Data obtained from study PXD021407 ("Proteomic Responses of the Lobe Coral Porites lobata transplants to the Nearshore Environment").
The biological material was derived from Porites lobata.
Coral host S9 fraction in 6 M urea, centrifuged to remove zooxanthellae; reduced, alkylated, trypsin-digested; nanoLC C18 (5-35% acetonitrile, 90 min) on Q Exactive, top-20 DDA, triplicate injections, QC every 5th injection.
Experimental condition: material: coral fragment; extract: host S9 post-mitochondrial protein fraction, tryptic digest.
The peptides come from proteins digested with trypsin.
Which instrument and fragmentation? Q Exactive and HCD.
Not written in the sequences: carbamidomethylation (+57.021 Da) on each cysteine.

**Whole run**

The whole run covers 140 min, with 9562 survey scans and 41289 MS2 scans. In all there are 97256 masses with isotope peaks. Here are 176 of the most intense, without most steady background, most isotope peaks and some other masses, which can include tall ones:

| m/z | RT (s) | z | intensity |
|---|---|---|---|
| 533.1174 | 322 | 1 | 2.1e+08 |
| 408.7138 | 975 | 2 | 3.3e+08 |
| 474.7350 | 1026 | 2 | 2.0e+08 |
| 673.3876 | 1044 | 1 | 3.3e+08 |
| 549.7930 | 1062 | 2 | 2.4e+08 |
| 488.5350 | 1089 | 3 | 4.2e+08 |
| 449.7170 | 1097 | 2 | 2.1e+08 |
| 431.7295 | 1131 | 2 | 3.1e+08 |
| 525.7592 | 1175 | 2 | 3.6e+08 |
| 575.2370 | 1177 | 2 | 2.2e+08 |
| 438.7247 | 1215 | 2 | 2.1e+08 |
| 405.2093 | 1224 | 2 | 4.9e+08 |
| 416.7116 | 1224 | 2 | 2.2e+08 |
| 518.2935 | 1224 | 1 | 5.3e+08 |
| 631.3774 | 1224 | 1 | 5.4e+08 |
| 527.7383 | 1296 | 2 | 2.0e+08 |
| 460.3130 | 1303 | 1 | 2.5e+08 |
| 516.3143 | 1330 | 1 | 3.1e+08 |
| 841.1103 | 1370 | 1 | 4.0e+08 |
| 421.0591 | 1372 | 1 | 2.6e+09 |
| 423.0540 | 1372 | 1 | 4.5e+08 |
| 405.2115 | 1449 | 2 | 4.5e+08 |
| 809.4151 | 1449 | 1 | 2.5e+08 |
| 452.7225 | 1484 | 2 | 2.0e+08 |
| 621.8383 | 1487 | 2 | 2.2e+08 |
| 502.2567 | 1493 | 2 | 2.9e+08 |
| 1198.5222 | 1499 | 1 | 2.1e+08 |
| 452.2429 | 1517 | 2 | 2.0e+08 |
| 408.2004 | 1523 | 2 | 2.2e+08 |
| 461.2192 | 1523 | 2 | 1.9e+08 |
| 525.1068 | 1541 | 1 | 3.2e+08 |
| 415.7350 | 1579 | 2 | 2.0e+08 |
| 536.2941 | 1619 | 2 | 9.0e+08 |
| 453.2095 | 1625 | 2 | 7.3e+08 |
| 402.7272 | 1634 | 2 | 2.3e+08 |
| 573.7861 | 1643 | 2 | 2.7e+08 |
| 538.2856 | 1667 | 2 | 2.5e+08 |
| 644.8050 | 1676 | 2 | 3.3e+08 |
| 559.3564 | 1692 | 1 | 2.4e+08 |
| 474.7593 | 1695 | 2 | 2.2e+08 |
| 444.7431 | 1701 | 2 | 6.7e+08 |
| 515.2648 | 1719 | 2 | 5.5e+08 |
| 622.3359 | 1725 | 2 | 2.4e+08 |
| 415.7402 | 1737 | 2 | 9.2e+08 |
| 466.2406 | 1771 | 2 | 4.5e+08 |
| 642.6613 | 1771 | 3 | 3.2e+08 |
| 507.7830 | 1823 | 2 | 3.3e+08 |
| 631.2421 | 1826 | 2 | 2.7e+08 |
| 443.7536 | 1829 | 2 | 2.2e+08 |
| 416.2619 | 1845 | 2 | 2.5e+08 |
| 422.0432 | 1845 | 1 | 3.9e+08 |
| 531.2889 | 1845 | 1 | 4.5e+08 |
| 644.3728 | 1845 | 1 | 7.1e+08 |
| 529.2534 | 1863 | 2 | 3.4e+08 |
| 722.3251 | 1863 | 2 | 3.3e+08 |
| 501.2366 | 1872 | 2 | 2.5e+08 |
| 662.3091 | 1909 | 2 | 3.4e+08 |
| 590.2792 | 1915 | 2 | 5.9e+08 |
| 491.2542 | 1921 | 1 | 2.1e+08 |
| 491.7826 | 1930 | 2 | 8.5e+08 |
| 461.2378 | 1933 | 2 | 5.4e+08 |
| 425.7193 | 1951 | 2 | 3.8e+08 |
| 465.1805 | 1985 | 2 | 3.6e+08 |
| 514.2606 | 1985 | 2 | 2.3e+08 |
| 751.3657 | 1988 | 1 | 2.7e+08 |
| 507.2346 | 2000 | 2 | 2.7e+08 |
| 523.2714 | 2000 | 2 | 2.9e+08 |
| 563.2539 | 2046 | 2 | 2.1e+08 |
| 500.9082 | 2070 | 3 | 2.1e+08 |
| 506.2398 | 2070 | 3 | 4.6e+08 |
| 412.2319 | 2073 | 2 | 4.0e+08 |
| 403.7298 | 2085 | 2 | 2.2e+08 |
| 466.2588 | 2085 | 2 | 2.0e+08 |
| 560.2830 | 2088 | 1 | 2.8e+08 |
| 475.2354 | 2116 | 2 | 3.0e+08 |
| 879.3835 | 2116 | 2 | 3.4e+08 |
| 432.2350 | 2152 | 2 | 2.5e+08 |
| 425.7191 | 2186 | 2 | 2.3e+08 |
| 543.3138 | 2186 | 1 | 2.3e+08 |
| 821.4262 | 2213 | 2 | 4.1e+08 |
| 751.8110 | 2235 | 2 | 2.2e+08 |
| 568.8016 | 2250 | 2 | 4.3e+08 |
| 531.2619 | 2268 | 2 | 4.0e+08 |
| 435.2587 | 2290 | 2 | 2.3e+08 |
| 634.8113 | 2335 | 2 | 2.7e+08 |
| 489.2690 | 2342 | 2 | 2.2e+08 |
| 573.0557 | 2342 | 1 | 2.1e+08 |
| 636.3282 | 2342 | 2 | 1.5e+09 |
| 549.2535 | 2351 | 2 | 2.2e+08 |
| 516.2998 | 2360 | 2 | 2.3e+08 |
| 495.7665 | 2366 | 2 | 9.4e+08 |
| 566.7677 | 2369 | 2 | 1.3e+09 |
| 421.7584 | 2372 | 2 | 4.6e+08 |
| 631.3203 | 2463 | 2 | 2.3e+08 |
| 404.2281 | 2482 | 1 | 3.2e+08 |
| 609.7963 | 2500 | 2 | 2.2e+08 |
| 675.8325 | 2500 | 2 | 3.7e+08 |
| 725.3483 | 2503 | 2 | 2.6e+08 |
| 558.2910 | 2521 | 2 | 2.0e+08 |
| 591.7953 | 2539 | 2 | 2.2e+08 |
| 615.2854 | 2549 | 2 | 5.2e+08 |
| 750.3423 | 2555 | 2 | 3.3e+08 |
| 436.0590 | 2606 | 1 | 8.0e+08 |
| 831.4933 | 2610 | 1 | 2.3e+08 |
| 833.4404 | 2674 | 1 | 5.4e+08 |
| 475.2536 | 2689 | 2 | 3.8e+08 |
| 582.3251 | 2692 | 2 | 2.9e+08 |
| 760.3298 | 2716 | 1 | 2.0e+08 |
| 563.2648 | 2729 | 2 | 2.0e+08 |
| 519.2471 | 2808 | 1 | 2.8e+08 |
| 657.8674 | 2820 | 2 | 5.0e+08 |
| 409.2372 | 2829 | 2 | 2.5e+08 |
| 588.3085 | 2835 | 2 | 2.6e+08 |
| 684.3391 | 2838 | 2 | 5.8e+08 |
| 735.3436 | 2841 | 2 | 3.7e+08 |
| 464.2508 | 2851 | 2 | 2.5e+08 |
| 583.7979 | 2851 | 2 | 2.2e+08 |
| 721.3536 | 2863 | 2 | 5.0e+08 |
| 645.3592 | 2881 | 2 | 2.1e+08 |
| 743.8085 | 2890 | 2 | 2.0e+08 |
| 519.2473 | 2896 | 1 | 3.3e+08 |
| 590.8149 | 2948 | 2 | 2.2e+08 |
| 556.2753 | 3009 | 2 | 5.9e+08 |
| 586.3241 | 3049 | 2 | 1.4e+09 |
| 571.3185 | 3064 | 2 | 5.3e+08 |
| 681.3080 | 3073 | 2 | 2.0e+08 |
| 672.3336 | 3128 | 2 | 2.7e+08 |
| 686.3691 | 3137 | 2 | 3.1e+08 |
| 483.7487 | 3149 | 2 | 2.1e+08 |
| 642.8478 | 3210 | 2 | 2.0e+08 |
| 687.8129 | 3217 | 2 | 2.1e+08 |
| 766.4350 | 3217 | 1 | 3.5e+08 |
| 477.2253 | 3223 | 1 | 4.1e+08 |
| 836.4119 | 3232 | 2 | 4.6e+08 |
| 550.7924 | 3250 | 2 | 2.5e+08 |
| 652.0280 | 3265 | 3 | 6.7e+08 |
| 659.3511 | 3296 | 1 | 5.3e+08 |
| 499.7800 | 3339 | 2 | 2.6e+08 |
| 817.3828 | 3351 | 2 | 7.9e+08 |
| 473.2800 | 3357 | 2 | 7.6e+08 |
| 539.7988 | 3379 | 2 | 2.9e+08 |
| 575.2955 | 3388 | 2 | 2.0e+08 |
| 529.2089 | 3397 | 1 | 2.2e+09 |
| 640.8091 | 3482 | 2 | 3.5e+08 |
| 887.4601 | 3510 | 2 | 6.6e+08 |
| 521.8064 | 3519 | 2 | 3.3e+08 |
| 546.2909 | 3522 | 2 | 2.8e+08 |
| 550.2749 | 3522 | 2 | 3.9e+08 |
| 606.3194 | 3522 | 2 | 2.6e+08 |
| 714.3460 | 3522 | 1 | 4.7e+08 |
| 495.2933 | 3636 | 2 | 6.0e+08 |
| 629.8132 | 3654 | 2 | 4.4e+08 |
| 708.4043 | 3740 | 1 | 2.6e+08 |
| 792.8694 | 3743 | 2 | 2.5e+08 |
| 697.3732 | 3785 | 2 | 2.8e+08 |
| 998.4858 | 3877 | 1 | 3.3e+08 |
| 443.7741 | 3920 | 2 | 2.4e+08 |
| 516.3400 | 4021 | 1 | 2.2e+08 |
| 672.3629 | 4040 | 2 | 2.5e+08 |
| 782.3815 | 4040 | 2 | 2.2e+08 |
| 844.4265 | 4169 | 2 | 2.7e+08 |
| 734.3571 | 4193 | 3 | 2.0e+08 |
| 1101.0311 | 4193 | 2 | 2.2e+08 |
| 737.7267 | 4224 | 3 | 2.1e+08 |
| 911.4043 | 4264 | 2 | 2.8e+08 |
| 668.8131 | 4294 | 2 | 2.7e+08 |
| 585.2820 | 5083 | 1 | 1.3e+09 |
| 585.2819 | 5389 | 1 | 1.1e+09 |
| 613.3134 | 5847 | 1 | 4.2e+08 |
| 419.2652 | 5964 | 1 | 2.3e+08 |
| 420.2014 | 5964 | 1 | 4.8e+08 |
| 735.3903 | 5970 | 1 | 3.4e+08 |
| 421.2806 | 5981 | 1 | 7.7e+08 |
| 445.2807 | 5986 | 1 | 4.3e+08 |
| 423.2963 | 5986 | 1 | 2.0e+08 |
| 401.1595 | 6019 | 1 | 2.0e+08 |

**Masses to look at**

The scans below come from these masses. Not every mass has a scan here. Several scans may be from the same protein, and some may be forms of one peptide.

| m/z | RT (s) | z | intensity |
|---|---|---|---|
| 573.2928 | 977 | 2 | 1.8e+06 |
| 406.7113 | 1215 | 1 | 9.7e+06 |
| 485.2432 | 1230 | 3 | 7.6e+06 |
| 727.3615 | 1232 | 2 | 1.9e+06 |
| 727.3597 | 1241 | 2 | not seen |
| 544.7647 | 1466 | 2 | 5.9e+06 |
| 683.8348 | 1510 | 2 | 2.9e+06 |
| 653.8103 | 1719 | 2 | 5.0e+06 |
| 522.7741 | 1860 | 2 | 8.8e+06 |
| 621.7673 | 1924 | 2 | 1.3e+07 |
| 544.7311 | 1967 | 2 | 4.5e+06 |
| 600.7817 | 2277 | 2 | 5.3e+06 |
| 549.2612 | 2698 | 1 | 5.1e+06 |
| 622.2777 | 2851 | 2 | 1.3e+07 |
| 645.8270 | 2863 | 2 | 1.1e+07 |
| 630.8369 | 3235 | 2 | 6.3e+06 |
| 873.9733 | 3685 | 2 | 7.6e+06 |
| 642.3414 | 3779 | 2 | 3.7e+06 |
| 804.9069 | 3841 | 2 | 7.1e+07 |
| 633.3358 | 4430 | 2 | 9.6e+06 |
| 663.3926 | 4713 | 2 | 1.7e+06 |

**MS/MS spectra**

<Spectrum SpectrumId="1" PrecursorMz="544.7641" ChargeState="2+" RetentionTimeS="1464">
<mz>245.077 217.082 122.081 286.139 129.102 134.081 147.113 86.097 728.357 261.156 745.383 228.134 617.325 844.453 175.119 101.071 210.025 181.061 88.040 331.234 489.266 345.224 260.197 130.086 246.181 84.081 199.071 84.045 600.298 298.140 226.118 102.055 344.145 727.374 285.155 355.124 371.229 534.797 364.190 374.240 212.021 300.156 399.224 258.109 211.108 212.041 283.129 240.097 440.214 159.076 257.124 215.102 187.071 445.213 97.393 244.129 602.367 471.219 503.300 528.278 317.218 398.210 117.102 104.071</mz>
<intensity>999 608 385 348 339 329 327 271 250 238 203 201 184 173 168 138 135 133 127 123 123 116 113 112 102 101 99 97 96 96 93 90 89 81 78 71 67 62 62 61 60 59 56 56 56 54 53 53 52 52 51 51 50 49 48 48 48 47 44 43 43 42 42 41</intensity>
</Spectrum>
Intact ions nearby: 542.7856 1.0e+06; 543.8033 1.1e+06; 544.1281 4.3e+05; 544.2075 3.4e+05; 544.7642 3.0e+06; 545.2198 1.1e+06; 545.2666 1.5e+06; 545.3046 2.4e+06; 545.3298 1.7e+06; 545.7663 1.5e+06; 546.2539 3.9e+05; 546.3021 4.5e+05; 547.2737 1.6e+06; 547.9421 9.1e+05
Peptide call: DEVQQDINK
Confidence: 99%
From: GB1/RHD3-type G domain-containing protein (PLOB_00006634, A0ABN8NDN4)
Matched peaks:
  147.113 y1
  261.156 y2
  374.240 y3
  489.266 y4
  617.325 y5
  745.383 y6
  844.453 y7
  245.077 b2
  344.145 b3
  129.102 y1-H2O
  130.086 y1-NH3
  244.129 y2-NH3
  600.298 y5-NH3
  727.374 y6-H2O
  728.357 y6-NH3
  364.190 y6-H2O++
  88.040 a1
  217.082 a2
  228.134 int. VQ
  257.124 int. QQ
  471.219 int. VQQD
  84.045 E-H2O immonium
  84.081 K-NH3 immonium
  86.097 L/I immonium
  101.071 Q immonium
  102.055 E immonium

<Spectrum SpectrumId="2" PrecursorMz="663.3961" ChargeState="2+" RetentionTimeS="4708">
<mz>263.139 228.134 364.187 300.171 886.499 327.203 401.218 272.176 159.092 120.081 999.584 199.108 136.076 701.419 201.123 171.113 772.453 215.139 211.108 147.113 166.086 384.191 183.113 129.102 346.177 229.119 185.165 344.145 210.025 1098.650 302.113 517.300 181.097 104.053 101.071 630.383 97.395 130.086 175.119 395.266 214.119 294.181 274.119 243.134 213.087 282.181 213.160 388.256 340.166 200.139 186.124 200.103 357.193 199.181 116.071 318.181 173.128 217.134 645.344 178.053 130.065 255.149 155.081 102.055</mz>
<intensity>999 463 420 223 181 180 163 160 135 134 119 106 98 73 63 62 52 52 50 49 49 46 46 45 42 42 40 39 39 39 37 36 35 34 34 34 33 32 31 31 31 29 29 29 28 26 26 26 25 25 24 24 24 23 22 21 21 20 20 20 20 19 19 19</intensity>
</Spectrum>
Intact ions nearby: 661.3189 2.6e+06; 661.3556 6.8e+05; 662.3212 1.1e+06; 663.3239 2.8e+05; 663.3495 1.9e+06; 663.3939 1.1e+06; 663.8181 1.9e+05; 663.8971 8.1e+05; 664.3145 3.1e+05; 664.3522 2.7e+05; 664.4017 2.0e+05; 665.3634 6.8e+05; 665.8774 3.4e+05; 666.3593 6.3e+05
Peptide call: LNVINAALEQLK
Confidence: 99%
From: GB1/RHD3-type G domain-containing protein (PLOB_00006634, A0ABN8NDN4)
Matched peaks:
  147.113 y1
  388.256 y3
  517.300 y4
  630.383 y5
  701.419 y6
  772.453 y7
  886.499 y8
  999.584 y9
  1098.650 y10
  228.134 b2
  327.203 b3
  129.102 y1-H2O
  130.086 y1-NH3
  211.108 b2-NH3
  200.139 a2
  101.071 Q immonium
  102.055 E immonium

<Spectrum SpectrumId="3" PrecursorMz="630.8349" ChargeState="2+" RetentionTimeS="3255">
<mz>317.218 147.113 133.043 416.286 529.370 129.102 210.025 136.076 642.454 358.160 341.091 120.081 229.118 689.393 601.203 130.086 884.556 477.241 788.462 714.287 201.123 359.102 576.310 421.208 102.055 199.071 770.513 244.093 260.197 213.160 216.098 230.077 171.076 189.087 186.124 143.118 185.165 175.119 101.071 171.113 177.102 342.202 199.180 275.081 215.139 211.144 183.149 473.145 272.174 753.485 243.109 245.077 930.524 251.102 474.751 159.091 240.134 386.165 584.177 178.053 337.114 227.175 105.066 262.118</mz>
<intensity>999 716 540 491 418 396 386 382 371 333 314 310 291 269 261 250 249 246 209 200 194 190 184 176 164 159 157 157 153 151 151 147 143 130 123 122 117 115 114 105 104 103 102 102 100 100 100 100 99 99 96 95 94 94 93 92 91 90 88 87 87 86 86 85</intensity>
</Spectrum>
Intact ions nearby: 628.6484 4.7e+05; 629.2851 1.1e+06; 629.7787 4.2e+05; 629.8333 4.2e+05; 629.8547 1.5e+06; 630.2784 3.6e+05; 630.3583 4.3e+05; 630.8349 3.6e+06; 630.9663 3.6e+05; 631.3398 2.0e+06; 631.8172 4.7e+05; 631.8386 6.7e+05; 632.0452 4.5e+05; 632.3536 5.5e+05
Peptide call: ESCNQLLVGLK
Confidence: 99%
From: GB1/RHD3-type G domain-containing protein (PLOB_00006634, A0ABN8NDN4)
Matched peaks:
  147.113 y1
  260.197 y2
  317.218 y3
  416.286 y4
  529.370 y5
  642.454 y6
  770.513 y7
  884.556 y8
  129.102 y1-H2O
  130.086 y1-NH3
  753.485 y7-NH3
  199.071 b2-H2O
  359.102 b3-H2O
  473.145 b4-H2O
  601.203 b5-H2O
  714.287 b6-H2O
  102.055 a1
  189.087 a2
  101.071 Q immonium
  133.043 C(cam) immonium

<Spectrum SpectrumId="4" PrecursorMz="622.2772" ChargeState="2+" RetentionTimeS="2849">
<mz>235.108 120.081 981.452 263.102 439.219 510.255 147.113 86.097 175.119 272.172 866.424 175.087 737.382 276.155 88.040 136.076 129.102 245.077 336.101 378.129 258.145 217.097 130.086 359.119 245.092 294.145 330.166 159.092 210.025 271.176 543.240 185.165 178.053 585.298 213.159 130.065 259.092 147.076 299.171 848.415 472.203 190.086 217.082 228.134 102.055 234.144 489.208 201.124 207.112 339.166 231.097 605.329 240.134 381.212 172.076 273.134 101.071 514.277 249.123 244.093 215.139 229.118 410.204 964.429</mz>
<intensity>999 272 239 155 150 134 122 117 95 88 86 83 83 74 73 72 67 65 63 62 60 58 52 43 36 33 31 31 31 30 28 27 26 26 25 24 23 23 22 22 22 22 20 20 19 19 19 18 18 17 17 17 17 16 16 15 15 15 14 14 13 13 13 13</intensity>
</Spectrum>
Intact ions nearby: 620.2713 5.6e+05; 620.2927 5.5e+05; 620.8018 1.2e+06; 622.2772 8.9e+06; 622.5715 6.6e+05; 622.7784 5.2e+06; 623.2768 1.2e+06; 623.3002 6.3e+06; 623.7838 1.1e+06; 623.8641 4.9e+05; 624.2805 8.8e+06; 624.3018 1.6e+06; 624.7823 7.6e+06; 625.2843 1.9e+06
Peptide call: DFDENLAYEK
Confidence: 99%
From: GB1/RHD3-type G domain-containing protein (PLOB_00006634, A0ABN8NDN4)
Matched peaks:
  147.113 y1
  276.155 y2
  439.219 y3
  510.255 y4
  737.382 y6
  866.424 y7
  981.452 y8
  263.102 b2
  378.129 b3
  129.102 y1-H2O
  130.086 y1-NH3
  258.145 y2-H2O
  605.329 y5-H2O
  848.415 y7-H2O
  964.429 y8-NH3
  245.092 b2-H2O
  88.040 a1
  235.108 a2
  217.082 int. DE-CO
  228.134 int. NL
  244.093 int. EN
  245.077 int. DE
  299.171 int. NLA
  359.119 int. DEN
  472.203 int. DENL
  86.097 L/I immonium
  102.055 E immonium
  120.081 F immonium
  136.076 Y immonium

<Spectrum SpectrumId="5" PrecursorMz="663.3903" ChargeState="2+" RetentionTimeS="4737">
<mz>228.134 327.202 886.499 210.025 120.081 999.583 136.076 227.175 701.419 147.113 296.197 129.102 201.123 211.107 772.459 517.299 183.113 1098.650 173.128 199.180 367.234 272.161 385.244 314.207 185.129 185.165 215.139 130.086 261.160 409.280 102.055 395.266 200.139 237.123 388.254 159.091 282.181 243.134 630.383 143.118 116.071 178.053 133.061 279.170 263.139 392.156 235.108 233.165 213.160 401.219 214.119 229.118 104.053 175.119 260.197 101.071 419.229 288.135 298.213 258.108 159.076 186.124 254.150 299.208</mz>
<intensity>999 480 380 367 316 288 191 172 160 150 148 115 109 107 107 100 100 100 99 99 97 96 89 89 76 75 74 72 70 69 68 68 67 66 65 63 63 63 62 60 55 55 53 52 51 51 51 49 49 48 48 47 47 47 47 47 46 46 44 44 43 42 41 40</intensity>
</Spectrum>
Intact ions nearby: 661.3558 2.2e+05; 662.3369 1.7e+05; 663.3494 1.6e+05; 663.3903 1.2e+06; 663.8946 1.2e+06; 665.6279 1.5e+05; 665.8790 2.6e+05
The same precursor as scan 2 and at about the same time. The peaks in common include that scan's y3, y4, y5, y6, y7, y8, y9 and y10.
Peptide call: LNVINAALEQLK
Confidence: 99%
From: GB1/RHD3-type G domain-containing protein (PLOB_00006634, A0ABN8NDN4)
Matched peaks:
  147.113 y1
  260.197 y2
  388.254 y3
  517.299 y4
  630.383 y5
  701.419 y6
  772.459 y7
  886.499 y8
  999.583 y9
  1098.650 y10
  228.134 b2
  327.202 b3
  129.102 y1-H2O
  130.086 y1-NH3
  211.107 b2-NH3
  200.139 a2
  299.208 a3
  185.129 int. AL
  185.165 int. VI-CO
  186.124 int. NV-CO
  213.160 int. VI
  214.119 int. NV
  215.139 int. LE-CO
  243.134 int. LE
  258.108 int. EQ
  101.071 Q immonium
  102.055 E immonium

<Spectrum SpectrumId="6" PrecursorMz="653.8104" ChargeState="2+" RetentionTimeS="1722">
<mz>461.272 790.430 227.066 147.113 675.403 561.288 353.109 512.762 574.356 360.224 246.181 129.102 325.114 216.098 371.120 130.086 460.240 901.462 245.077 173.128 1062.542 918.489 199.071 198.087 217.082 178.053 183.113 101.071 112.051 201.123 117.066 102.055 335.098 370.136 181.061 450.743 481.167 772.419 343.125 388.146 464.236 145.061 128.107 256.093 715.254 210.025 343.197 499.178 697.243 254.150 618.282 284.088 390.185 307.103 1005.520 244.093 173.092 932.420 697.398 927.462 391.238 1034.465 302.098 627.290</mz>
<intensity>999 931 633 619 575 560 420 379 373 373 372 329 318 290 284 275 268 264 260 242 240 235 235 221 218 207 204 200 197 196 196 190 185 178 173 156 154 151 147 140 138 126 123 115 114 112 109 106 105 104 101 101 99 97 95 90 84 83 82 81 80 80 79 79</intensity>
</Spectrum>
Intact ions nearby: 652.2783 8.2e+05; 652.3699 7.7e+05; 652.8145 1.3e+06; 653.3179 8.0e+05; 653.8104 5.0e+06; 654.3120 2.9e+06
Peptide call: EDGSQDTITNVK
Confidence: 99%
From: Staphylococcal nuclease domain-containing protein 1 (PLOB_00025147, A0ABN8MU98)
Matched peaks:
  147.113 y1
  246.181 y2
  360.224 y3
  461.272 y4
  574.356 y5
  675.403 y6
  790.430 y7
  918.489 y8
  1005.520 y9
  1062.542 y10
  245.077 b2
  302.098 b3
  129.102 y1-H2O
  130.086 y1-NH3
  343.197 y3-NH3
  772.419 y7-H2O
  901.462 y8-NH3
  450.743 y8-H2O++
  227.066 b2-H2O
  284.088 b3-H2O
  371.120 b4-H2O
  499.178 b5-H2O
  715.254 b7-H2O
  102.055 a1
  217.082 a2
  117.066 int. GS-CO
  145.061 int. GS
  198.087 int. SQ-H2O
  216.098 int. SQ
  244.093 int. QD
  388.146 int. DGSQ
  101.071 Q immonium

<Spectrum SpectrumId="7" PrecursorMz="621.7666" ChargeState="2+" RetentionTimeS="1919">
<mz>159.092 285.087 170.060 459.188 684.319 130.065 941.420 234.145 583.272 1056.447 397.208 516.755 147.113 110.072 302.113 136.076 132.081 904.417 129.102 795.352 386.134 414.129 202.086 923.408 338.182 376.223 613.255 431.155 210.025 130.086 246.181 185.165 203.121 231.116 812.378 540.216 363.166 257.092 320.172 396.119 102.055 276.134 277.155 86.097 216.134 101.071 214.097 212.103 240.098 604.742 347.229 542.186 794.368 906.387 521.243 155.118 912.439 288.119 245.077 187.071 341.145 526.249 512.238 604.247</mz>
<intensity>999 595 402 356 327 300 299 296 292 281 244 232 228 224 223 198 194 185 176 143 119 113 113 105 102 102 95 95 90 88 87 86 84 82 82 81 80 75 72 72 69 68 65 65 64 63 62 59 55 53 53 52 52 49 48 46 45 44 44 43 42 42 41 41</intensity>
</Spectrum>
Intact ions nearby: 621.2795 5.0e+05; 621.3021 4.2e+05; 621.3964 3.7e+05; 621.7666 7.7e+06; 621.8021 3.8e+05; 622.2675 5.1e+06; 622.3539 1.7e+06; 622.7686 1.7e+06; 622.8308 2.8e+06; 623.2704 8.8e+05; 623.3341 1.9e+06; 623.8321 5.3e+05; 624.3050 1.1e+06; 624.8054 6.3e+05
Peptide call: WDEQTGEYSK
Confidence: 99%
From: GB1/RHD3-type G domain-containing protein (PLOB_00006634, A0ABN8NDN4)
Matched peaks:
  147.113 y1
  234.145 y2
  397.208 y3
  526.249 y4
  583.272 y5
  684.319 y6
  812.378 y7
  941.420 y8
  1056.447 y9
  302.113 b2
  431.155 b3
  129.102 y1-H2O
  130.086 y1-NH3
  216.134 y2-H2O
  794.368 y7-H2O
  795.352 y7-NH3
  923.408 y8-H2O
  542.186 b4-NH3
  613.255 p-NH3++
  187.071 int. GE
  245.077 int. DE
  288.119 int. TGE
  101.071 Q immonium
  102.055 E immonium
  136.076 Y immonium
  159.092 W immonium

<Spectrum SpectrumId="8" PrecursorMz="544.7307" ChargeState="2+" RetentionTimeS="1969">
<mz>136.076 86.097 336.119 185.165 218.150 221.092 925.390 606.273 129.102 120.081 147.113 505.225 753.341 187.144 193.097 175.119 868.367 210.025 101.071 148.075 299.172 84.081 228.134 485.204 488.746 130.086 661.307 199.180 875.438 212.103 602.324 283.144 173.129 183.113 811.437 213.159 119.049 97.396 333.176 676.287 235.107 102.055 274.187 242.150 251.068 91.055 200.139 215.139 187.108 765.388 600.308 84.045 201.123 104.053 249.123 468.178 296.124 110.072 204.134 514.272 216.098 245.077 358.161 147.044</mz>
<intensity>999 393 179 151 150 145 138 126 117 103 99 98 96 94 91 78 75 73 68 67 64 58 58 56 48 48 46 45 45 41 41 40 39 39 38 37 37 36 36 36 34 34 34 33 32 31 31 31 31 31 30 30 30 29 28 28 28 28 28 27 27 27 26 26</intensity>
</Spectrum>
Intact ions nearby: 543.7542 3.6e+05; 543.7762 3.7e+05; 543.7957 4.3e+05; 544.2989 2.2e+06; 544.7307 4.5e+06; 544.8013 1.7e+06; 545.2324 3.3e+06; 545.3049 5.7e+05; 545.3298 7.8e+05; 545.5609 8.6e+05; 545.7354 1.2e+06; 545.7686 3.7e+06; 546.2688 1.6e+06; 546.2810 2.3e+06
Peptide call: YGDFTGDDAK
Confidence: 99%
From: Staphylococcal nuclease domain-containing protein 1 (PLOB_00025147, A0ABN8MU98)
Matched peaks:
  147.113 y1
  218.150 y2
  333.176 y3
  505.225 y5
  606.273 y6
  753.341 y7
  868.367 y8
  925.390 y9
  221.092 b2
  336.119 b3
  129.102 y1-H2O
  130.086 y1-NH3
  200.139 y2-H2O
  201.123 y2-NH3
  193.097 a2
  249.123 int. FT
  84.081 K-NH3 immonium
  120.081 F immonium
  136.076 Y immonium

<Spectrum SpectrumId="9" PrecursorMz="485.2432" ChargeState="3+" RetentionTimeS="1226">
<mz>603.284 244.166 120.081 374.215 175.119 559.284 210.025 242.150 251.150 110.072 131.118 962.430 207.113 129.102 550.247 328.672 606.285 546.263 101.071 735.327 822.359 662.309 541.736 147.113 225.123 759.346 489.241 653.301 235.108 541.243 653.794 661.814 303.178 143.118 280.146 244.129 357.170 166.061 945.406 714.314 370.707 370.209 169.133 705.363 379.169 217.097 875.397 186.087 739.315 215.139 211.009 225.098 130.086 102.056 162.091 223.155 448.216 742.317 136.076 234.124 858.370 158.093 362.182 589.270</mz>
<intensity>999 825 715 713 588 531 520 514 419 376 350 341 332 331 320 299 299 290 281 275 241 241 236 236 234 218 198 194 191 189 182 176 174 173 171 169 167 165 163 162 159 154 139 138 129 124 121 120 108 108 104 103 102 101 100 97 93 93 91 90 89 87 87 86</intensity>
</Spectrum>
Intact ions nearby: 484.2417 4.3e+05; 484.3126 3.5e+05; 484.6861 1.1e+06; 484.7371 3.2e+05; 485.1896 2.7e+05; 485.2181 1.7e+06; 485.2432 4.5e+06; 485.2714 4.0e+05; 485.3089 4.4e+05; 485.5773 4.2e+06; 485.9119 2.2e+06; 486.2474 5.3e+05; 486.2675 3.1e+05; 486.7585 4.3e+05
Peptide call: IQIHSGSQGGDAQR
Confidence: 99%
From: GB1/RHD3-type G domain-containing protein (PLOB_00006634, A0ABN8NDN4)
Matched peaks:
  175.119 y1
  303.178 y2
  374.215 y3
  489.241 y4
  546.263 y5
  603.284 y6
  875.397 y9
  962.430 y10
  550.247 y11++
  242.150 b2
  158.093 y1-NH3
  714.314 y7-NH3
  357.170 y7-H2O++
  858.370 y9-NH3
  945.406 y10-NH3
  541.243 y11-H2O++
  541.736 y11-NH3++
  661.814 y13-H2O++
  662.309 y13-NH3++
  225.123 b2-NH3
  705.363 b7-H2O
  186.087 int. QG
  223.155 int. IH-CO
  225.098 int. HS
  251.150 int. IH
  101.071 Q immonium
  110.072 H immonium

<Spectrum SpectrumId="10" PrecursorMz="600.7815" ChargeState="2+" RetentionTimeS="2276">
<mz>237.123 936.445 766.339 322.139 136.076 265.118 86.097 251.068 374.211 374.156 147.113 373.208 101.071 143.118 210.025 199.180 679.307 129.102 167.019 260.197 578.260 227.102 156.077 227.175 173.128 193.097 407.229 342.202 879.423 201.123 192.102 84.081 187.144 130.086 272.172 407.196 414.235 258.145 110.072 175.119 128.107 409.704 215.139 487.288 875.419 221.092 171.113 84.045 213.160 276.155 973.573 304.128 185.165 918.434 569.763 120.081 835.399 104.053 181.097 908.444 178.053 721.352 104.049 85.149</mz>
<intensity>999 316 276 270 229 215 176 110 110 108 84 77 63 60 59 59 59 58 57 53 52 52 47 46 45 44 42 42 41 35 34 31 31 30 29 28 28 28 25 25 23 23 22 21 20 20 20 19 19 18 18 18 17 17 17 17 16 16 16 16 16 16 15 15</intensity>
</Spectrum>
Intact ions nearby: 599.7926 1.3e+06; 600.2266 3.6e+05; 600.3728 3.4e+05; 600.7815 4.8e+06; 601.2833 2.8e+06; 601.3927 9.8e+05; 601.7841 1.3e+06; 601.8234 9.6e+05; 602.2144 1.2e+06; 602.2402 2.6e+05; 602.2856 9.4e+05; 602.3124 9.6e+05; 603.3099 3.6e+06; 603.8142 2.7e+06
Peptide call: TYGISTGNMEK
Confidence: 99%
From: GB1/RHD3-type G domain-containing protein (PLOB_00006634, A0ABN8NDN4)
Matched peaks:
  147.113 y1
  276.155 y2
  407.196 y3
  578.260 y5
  679.307 y6
  766.339 y7
  879.423 y8
  936.445 y9
  265.118 b2
  322.139 b3
  129.102 y1-H2O
  130.086 y1-NH3
  258.145 y2-H2O
  918.434 y9-H2O
  304.128 b3-H2O
  237.123 a2
  143.118 int. GI-CO
  171.113 int. GI
  173.128 int. IS-CO
  193.097 int. YG-CO
  201.123 int. IS
  221.092 int. YG
  84.045 E-H2O immonium
  84.081 K-NH3 immonium
  86.097 L/I immonium
  104.053 M immonium
  136.076 Y immonium

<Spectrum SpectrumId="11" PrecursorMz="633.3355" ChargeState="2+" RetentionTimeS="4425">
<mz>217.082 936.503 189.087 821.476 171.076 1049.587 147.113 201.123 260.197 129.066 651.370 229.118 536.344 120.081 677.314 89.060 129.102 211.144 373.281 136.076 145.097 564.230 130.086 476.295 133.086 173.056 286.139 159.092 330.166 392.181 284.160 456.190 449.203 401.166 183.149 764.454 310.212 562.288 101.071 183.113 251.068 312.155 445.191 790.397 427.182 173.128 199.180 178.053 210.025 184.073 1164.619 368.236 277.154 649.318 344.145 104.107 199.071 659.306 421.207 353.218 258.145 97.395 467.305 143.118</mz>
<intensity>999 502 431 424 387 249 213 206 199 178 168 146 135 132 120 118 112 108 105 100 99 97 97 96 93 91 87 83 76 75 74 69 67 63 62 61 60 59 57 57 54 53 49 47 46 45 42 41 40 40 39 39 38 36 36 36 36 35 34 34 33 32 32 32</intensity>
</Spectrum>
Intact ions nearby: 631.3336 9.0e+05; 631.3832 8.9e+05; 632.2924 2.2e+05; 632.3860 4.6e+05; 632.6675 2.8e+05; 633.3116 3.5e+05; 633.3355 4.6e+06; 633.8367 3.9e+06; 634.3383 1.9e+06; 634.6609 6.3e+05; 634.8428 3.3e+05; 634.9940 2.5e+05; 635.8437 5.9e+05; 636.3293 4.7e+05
Peptide call: TDLDGLDYILK
Confidence: 99%
From: GB1/RHD3-type G domain-containing protein (PLOB_00006634, A0ABN8NDN4)
Matched peaks:
  147.113 y1
  260.197 y2
  373.281 y3
  536.344 y4
  651.370 y5
  764.454 y6
  821.476 y7
  936.503 y8
  1049.587 y9
  1164.619 y10
  217.082 b2
  330.166 b3
  445.191 b4
  129.102 y1-H2O
  130.086 y1-NH3
  199.071 b2-H2O
  312.155 b3-H2O
  427.182 b4-H2O
  189.087 a2
  173.056 int. DG
  201.123 int. DL-CO
  229.118 int. DL
  277.154 int. YI
  286.139 int. LDG
  344.145 int. DLD
  392.181 int. LDY
  401.166 int. DLDG
  449.203 int. GLDY
  136.076 Y immonium

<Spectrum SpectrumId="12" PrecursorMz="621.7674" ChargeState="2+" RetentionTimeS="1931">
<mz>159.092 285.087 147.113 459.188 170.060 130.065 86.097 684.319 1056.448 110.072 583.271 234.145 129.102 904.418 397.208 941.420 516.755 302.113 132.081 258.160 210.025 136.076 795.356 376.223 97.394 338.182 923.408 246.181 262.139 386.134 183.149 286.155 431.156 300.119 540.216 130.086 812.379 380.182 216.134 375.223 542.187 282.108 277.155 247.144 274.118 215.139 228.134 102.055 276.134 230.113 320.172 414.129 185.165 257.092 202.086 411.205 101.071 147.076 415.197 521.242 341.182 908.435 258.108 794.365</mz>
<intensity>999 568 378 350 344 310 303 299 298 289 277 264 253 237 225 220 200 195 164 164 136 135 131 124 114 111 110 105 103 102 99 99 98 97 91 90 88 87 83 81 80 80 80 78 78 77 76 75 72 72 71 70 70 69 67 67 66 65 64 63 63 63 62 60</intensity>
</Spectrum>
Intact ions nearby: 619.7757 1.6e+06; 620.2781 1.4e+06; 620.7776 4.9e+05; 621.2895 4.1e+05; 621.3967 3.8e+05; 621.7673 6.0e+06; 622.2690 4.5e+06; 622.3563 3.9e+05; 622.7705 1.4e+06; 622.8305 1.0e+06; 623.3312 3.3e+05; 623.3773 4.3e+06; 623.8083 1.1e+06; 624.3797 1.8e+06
The same precursor as scan 7 and at about the same time. Recurring here: scan 7's y1, y2, y3, y5, y6, y7, y8 and y9.
Peptide call: WDEQTGEYSK
Confidence: 99%
From: GB1/RHD3-type G domain-containing protein (PLOB_00006634, A0ABN8NDN4)
Matched peaks:
  147.113 y1
  234.145 y2
  397.208 y3
  583.271 y5
  684.319 y6
  812.379 y7
  941.420 y8
  1056.448 y9
  302.113 b2
  431.156 b3
  129.102 y1-H2O
  130.086 y1-NH3
  216.134 y2-H2O
  380.182 y3-NH3
  794.365 y7-H2O
  795.356 y7-NH3
  923.408 y8-H2O
  542.187 b4-NH3
  274.118 a2
  230.113 int. QT
  258.108 int. EQ
  101.071 Q immonium
  102.055 E immonium
  136.076 Y immonium
  159.092 W immonium

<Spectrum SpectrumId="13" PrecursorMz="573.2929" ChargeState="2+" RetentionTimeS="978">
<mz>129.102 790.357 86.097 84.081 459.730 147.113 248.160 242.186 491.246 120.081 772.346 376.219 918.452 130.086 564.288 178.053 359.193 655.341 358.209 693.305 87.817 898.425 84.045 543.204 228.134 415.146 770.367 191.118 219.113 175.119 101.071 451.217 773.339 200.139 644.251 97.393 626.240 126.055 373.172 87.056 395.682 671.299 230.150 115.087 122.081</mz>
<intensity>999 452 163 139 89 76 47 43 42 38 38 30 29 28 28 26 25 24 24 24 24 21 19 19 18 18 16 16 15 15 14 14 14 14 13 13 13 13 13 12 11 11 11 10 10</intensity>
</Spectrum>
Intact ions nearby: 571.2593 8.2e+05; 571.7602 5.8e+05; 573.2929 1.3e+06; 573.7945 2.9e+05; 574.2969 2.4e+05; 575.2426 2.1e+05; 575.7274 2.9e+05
Peptide call: GGIKPSDDQTK
Confidence: 99%
From: Staphylococcal nuclease domain-containing protein 1 (PLOB_00025147, A0ABN8MU98)
Matched peaks:
  147.113 y1
  248.160 y2
  376.219 y3
  491.246 y4
  693.305 y6
  790.357 y7
  395.682 y7++
  918.452 y8
  459.730 y8++
  228.134 b3
  655.341 b7
  770.367 b8
  898.425 b9
  129.102 y1-H2O
  130.086 y1-NH3
  230.150 y2-H2O
  358.209 y3-H2O
  359.193 y3-NH3
  772.346 y7-H2O
  451.217 y8-NH3++
  87.056 a2
  200.139 a3
  564.288 p-H2O++
  242.186 int. IK
  415.146 int. PSDD
  543.204 int. PSDDQ
  644.251 int. PSDDQT
  84.045 Q-NH3 immonium
  84.081 K-NH3 immonium
  86.097 L/I immonium
  101.071 Q immonium

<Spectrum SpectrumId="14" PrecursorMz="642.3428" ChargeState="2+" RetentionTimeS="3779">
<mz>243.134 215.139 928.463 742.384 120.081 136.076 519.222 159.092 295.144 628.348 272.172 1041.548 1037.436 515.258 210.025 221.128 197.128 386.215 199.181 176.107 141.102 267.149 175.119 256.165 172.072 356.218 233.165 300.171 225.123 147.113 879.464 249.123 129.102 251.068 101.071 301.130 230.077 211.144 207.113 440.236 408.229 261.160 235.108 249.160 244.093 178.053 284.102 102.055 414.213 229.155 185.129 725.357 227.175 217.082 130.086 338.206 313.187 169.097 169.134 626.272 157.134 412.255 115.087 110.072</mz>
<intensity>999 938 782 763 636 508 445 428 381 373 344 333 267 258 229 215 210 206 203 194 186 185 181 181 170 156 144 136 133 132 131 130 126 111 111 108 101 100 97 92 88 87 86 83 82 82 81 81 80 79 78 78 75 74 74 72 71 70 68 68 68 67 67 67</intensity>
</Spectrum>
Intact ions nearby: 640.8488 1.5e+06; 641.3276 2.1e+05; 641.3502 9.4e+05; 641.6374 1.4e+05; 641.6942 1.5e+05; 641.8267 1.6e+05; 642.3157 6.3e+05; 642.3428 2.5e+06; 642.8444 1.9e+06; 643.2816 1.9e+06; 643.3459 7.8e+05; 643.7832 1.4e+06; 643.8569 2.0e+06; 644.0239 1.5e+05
Peptide call: EIIWNLENPR
Confidence: 99%
From: Staphylococcal nuclease domain-containing protein 1 (PLOB_00025147, A0ABN8MU98)
Matched peaks:
  175.119 y1
  272.172 y2
  386.215 y3
  515.258 y4
  628.348 y5
  742.384 y6
  928.463 y7
  1041.548 y8
  243.134 b2
  356.218 b3
  725.357 y6-NH3
  225.123 b2-H2O
  338.206 b3-H2O
  102.055 a1
  215.139 a2
  199.181 int. II-CO
  227.175 int. II
  244.093 int. EN
  300.171 int. IW
  301.130 int. WN
  414.213 int. IWN
  159.092 W immonium

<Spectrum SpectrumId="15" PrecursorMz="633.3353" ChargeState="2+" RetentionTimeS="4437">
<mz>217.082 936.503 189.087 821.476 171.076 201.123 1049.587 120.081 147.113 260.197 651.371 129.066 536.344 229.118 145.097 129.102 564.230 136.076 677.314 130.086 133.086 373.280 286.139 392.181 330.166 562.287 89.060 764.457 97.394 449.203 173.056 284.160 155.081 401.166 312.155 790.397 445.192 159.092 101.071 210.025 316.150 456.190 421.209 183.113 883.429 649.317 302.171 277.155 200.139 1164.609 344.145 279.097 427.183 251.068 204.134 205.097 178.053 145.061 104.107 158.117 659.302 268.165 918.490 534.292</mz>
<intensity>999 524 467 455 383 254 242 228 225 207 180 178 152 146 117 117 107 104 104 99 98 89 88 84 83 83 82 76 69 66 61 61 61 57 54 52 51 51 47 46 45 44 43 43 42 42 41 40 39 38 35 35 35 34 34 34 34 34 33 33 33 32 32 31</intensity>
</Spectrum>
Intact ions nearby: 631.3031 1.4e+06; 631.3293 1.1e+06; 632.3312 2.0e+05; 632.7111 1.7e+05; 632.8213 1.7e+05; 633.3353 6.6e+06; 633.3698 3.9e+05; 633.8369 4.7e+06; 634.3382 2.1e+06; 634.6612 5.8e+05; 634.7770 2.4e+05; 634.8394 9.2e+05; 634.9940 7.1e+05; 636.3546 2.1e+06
The same precursor as scan 11 and at about the same time. The peaks in common include that scan's y3, y4, y5, y6, y7, y8, y9 and y10.
Peptide call: TDLDGLDYILK
Confidence: 99%
From: GB1/RHD3-type G domain-containing protein (PLOB_00006634, A0ABN8NDN4)
Matched peaks:
  147.113 y1
  260.197 y2
  373.280 y3
  536.344 y4
  651.371 y5
  764.457 y6
  821.476 y7
  936.503 y8
  1049.587 y9
  1164.609 y10
  217.082 b2
  330.166 b3
  445.192 b4
  129.102 y1-H2O
  130.086 y1-NH3
  918.490 y8-H2O
  312.155 b3-H2O
  427.183 b4-H2O
  189.087 a2
  302.171 a3
  145.061 int. DG-CO
  173.056 int. DG
  201.123 int. DL-CO
  229.118 int. DL
  277.155 int. YI
  279.097 int. DY
  286.139 int. LDG
  344.145 int. DLD
  392.181 int. LDY
  401.166 int. DLDG
  449.203 int. GLDY
  136.076 Y immonium

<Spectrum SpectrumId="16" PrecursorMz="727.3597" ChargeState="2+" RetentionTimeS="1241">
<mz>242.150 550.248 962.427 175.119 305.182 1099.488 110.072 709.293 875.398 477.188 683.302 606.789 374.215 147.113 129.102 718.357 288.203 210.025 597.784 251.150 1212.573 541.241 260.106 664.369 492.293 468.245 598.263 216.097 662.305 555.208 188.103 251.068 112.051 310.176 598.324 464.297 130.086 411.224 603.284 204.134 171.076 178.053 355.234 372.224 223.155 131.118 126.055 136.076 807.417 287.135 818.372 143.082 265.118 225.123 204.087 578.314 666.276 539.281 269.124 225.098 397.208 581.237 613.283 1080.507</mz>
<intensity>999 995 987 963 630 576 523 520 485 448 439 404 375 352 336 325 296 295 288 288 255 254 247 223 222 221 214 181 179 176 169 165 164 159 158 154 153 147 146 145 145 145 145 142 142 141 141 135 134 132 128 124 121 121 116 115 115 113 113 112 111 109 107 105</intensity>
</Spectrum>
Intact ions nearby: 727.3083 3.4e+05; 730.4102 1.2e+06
The same neutral mass as scan 9, in a different charge state and at about the same time. Recurring here: scan 9's b2, y1, y3, y6, y9, y10 and y11++.
Peptide call: IQIHSGSQGGDAQR
Confidence: 99%
From: GB1/RHD3-type G domain-containing protein (PLOB_00006634, A0ABN8NDN4)
Matched peaks:
  175.119 y1
  374.215 y3
  603.284 y6
  818.372 y8
  875.398 y9
  962.427 y10
  1099.488 y11
  550.248 y11++
  1212.573 y12
  606.789 y12++
  242.150 b2
  355.234 b3
  492.293 b4
  1080.507 b11
  541.241 y11-H2O++
  597.784 y12-H2O++
  662.305 y13-NH3++
  225.123 b2-NH3
  464.297 a4
  718.357 p-H2O++
  188.103 int. SQ-CO
  216.097 int. SQ
  223.155 int. IH-CO
  225.098 int. HS
  251.150 int. IH
  110.072 H immonium

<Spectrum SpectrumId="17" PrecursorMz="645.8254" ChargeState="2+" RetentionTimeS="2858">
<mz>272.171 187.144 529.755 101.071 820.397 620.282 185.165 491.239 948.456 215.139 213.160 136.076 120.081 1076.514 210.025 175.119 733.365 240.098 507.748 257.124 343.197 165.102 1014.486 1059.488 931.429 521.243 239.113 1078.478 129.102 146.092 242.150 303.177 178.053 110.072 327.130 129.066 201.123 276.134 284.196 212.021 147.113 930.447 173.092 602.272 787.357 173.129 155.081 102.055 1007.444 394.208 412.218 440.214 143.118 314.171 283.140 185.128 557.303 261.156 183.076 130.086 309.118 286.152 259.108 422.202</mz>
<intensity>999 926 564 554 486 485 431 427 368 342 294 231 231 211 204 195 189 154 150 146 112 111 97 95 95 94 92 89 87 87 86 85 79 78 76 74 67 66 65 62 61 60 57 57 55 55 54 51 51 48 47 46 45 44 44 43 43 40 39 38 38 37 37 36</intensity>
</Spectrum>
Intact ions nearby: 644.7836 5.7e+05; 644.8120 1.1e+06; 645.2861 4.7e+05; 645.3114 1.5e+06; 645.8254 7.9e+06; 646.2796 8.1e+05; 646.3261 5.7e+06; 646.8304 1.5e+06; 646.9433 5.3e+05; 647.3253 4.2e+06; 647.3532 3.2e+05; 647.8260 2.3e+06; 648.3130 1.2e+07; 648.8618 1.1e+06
Peptide call: TLQQSIEGMQR
Confidence: 99%
From: GB1/RHD3-type G domain-containing protein (PLOB_00006634, A0ABN8NDN4)
Matched peaks:
  175.119 y1
  303.177 y2
  491.239 y4
  620.282 y5
  733.365 y6
  820.397 y7
  948.456 y8
  1076.514 y9
  215.139 b2
  343.197 b3
  286.152 y2-NH3
  602.272 y5-H2O
  930.447 y8-H2O
  931.429 y8-NH3
  1059.488 y9-NH3
  529.755 y9-H2O++
  187.144 a2
  173.129 int. SI-CO
  201.123 int. SI
  242.150 int. LQ
  257.124 int. QQ
  101.071 Q immonium
  102.055 E immonium

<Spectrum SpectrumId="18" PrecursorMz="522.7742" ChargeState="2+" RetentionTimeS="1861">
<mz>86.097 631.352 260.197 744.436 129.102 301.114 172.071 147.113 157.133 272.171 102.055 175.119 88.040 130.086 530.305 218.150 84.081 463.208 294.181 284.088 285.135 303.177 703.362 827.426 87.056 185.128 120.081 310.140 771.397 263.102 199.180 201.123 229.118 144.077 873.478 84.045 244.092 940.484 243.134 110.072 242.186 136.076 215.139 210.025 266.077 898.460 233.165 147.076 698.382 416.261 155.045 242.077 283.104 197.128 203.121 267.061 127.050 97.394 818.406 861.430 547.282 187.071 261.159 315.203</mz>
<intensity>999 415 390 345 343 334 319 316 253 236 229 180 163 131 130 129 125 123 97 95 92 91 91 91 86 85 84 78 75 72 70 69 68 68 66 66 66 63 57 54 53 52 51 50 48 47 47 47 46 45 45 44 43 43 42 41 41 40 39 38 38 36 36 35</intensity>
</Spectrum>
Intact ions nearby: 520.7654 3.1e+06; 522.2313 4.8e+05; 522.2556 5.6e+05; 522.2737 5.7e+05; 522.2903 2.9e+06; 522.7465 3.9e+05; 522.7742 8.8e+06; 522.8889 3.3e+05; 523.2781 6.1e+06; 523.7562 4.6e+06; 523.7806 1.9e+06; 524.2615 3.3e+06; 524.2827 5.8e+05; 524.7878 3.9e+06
Peptide call: NGEITNLQR
Confidence: 99%
From: GB1/RHD3-type G domain-containing protein (PLOB_00006634, A0ABN8NDN4)
Matched peaks:
  175.119 y1
  303.177 y2
  416.261 y3
  530.305 y4
  631.352 y5
  744.436 y6
  873.478 y7
  172.071 b2
  301.114 b3
  155.045 b2-NH3
  283.104 b3-H2O
  284.088 b3-NH3
  87.056 a1
  144.077 a2
  187.071 int. GE
  197.128 int. IT-H2O
  215.139 int. IT
  243.134 int. EI
  84.045 E-H2O immonium
  86.097 L/I immonium
  102.055 E immonium

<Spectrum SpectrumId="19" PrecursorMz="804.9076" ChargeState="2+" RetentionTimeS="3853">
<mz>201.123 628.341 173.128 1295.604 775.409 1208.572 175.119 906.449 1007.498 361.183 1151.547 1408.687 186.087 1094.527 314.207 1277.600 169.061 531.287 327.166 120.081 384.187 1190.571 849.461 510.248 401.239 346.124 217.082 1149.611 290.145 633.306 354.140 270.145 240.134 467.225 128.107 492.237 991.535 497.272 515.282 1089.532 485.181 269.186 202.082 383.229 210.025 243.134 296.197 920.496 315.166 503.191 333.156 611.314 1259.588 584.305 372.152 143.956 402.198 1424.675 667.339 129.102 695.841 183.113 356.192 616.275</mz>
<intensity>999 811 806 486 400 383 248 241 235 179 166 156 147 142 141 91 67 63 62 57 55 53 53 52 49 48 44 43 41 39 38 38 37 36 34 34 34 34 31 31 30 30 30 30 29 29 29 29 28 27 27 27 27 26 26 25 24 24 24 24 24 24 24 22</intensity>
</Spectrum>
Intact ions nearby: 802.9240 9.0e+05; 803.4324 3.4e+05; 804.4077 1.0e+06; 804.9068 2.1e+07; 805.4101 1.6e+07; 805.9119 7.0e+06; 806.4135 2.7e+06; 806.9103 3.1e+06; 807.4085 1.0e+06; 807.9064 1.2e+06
Peptide call: unidentified
Several fragments fit a peptide of similar m/z: GQFSTDELVEEVEK, charge 2, m/z 805.38; its peaks: b2 186.087, b3 333.156, y5 633.306, y9 1089.532, y10 1190.571, y12 1424.675

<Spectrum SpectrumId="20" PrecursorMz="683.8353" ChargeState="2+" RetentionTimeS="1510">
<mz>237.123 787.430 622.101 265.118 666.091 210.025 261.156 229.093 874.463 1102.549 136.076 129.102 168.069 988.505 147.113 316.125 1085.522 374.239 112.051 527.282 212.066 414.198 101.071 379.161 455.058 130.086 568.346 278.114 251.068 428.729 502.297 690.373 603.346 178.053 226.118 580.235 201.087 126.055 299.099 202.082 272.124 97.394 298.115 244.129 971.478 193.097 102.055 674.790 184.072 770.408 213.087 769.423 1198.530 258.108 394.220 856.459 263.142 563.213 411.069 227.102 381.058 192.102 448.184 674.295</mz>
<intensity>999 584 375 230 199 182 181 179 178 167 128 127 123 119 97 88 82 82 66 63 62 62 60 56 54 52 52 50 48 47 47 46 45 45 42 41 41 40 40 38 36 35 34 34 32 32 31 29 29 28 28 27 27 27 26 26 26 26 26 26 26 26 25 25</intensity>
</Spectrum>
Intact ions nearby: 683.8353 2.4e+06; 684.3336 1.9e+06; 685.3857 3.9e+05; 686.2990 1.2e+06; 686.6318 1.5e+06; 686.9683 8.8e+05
Peptide call: TYNNSPSTQINK
Confidence: 99%
From: Striatin N-terminal domain-containing protein (PLOB_00038907, A0ABN8P823)
Matched peaks:
  147.113 y1
  261.156 y2
  374.239 y3
  502.297 y4
  603.346 y5
  690.373 y6
  787.430 y7
  394.220 y7++
  874.463 y8
  988.505 y9
  1102.549 y10
  265.118 b2
  379.161 b3
  580.235 b5
  129.102 y1-H2O
  130.086 y1-NH3
  244.129 y2-NH3
  769.423 y7-H2O
  770.408 y7-NH3
  856.459 y8-H2O
  428.729 y8-H2O++
  971.478 y9-NH3
  1085.522 y10-NH3
  563.213 b5-NH3
  237.123 a2
  184.072 int. NS-H2O
  202.082 int. NS
  229.093 int. NN
  272.124 int. SPS
  278.114 int. YN
  298.115 int. NNS-H2O
  316.125 int. NNS
  414.198 int. PSTQ
  527.282 int. PSTQI
  101.071 Q immonium
  136.076 Y immonium

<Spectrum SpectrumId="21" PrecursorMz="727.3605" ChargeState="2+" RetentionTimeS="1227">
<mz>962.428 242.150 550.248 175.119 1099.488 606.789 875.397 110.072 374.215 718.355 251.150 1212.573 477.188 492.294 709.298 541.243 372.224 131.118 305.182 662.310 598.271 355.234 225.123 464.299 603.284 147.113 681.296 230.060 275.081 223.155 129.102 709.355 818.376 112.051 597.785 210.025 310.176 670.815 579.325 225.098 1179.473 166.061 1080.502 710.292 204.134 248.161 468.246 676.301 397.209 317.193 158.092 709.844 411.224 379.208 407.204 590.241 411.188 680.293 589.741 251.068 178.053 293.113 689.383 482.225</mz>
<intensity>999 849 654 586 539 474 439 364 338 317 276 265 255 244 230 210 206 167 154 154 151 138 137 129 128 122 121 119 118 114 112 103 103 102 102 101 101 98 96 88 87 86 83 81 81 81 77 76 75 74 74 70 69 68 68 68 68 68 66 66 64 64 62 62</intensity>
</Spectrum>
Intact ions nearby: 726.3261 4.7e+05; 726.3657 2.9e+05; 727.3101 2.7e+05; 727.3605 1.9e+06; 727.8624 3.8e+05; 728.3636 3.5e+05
The same neutral mass as scan 9, in a different charge state and at about the same time. Recurring here: scan 9's b2, y1, y3, y6, y9, y10 and y11++.
Peptide call: IQIHSGSQGGDAQR
Confidence: 99%
From: GB1/RHD3-type G domain-containing protein (PLOB_00006634, A0ABN8NDN4)
Matched peaks:
  175.119 y1
  374.215 y3
  603.284 y6
  818.376 y8
  875.397 y9
  962.428 y10
  1099.488 y11
  550.248 y11++
  1212.573 y12
  606.789 y12++
  670.815 y13++
  242.150 b2
  355.234 b3
  492.294 b4
  579.325 b5
  1080.502 b11
  158.092 y1-NH3
  541.243 y11-H2O++
  597.785 y12-H2O++
  598.271 y12-NH3++
  662.310 y13-NH3++
  225.123 b2-NH3
  464.299 a4
  718.355 p-H2O++
  223.155 int. IH-CO
  225.098 int. HS
  251.150 int. IH
  379.208 int. QIH
  110.072 H immonium

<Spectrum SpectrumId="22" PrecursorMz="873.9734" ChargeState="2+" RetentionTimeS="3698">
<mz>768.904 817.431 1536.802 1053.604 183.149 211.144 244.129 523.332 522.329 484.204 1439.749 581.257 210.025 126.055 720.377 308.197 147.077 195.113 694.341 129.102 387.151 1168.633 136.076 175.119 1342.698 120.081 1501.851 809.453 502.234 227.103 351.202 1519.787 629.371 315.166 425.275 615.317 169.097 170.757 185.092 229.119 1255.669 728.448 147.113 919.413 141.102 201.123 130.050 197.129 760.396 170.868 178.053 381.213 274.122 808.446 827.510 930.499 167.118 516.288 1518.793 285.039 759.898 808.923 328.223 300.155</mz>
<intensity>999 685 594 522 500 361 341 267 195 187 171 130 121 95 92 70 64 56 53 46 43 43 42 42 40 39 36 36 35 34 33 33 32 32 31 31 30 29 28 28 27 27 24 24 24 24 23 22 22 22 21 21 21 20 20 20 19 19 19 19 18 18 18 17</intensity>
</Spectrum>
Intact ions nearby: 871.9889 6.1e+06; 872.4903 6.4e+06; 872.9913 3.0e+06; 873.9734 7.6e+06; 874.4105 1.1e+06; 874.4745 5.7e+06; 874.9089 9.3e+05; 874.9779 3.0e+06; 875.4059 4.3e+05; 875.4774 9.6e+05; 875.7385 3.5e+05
Peptide call: LPPPSSDPEVVLNLNR
Confidence: 99%
From: GB1/RHD3-type G domain-containing protein (PLOB_00006634, A0ABN8NDN4)
Matched peaks:
  175.119 y1
  516.288 y4
  629.371 y5
  728.448 y6
  827.510 y7
  1053.604 y9
  1168.633 y10
  1255.669 y11
  1342.698 y12
  1439.749 y13
  720.377 y13++
  1536.802 y14
  768.904 y14++
  817.431 y15++
  211.144 b2
  308.197 b3
  694.341 b7
  1518.793 y14-H2O
  1519.787 y14-NH3
  759.898 y14-H2O++
  760.396 y14-NH3++
  808.923 y15-NH3++
  183.149 a2
  167.118 int. PP-CO
  185.092 int. PS
  195.113 int. PP
  201.123 int. EV-CO
  227.103 int. PE
  229.119 int. EV
  387.151 int. PSSD
  484.204 int. PPSSD
  581.257 int. PPPSSD

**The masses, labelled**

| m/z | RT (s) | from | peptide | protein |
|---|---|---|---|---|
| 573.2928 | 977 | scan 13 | GGIKPSDDQTK | Staphylococcal nuclease domain-containing protein 1 (A0ABN8MU98) |
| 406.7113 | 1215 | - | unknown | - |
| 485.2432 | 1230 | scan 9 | IQIHSGSQGGDAQR | GB1/RHD3-type G domain-containing protein (A0ABN8NDN4) |
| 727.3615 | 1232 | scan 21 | IQIHSGSQGGDAQR | GB1/RHD3-type G domain-containing protein (A0ABN8NDN4) |
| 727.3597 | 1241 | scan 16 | IQIHSGSQGGDAQR | GB1/RHD3-type G domain-containing protein (A0ABN8NDN4) |
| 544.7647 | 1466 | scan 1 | DEVQQDINK | GB1/RHD3-type G domain-containing protein (A0ABN8NDN4) |
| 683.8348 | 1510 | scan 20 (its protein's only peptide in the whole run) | TYNNSPSTQINK | Striatin N-terminal domain-containing protein (A0ABN8P823) (rests on one peptide) |
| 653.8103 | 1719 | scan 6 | EDGSQDTITNVK | Staphylococcal nuclease domain-containing protein 1 (A0ABN8MU98) |
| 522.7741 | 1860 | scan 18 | NGEITNLQR | GB1/RHD3-type G domain-containing protein (A0ABN8NDN4) |
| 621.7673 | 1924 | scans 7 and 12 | WDEQTGEYSK | GB1/RHD3-type G domain-containing protein (A0ABN8NDN4) |
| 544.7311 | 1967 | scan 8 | YGDFTGDDAK | Staphylococcal nuclease domain-containing protein 1 (A0ABN8MU98) |
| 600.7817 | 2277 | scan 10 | TYGISTGNMEK | GB1/RHD3-type G domain-containing protein (A0ABN8NDN4) |
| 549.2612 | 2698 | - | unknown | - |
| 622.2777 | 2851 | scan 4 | DFDENLAYEK | GB1/RHD3-type G domain-containing protein (A0ABN8NDN4) |
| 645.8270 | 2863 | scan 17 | TLQQSIEGMQR | GB1/RHD3-type G domain-containing protein (A0ABN8NDN4) |
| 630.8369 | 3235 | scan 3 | ESCNQLLVGLK | GB1/RHD3-type G domain-containing protein (A0ABN8NDN4) |
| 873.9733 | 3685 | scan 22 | LPPPSSDPEVVLNLNR | GB1/RHD3-type G domain-containing protein (A0ABN8NDN4) |
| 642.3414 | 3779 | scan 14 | EIIWNLENPR | Staphylococcal nuclease domain-containing protein 1 (A0ABN8MU98) |
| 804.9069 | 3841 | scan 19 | unknown | - |
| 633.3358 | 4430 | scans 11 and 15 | TDLDGLDYILK | GB1/RHD3-type G domain-containing protein (A0ABN8NDN4) |
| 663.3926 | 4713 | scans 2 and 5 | LNVINAALEQLK | GB1/RHD3-type G domain-containing protein (A0ABN8NDN4) |

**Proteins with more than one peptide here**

- Scans 1, 2, 3, 4, 5, 7, 9, 10, 11, 12, 15, 16, 17, 18, 21 and 22: 11 peptides of GB1/RHD3-type G domain-containing protein (PLOB_00006634, A0ABN8NDN4). These scans cover residues 17-26, 35-46, 154-164, 169-182, 257-281, 396-406, 432-442, 515-524, 608-618 and 624-632 of its 655 residues.
- Scans 6, 8, 13 and 14: 4 peptides of Staphylococcal nuclease domain-containing protein 1 (PLOB_00025147, A0ABN8MU98). These scans cover residues 128-138, 164-173, 370-381 and 882-891 of its 898 residues.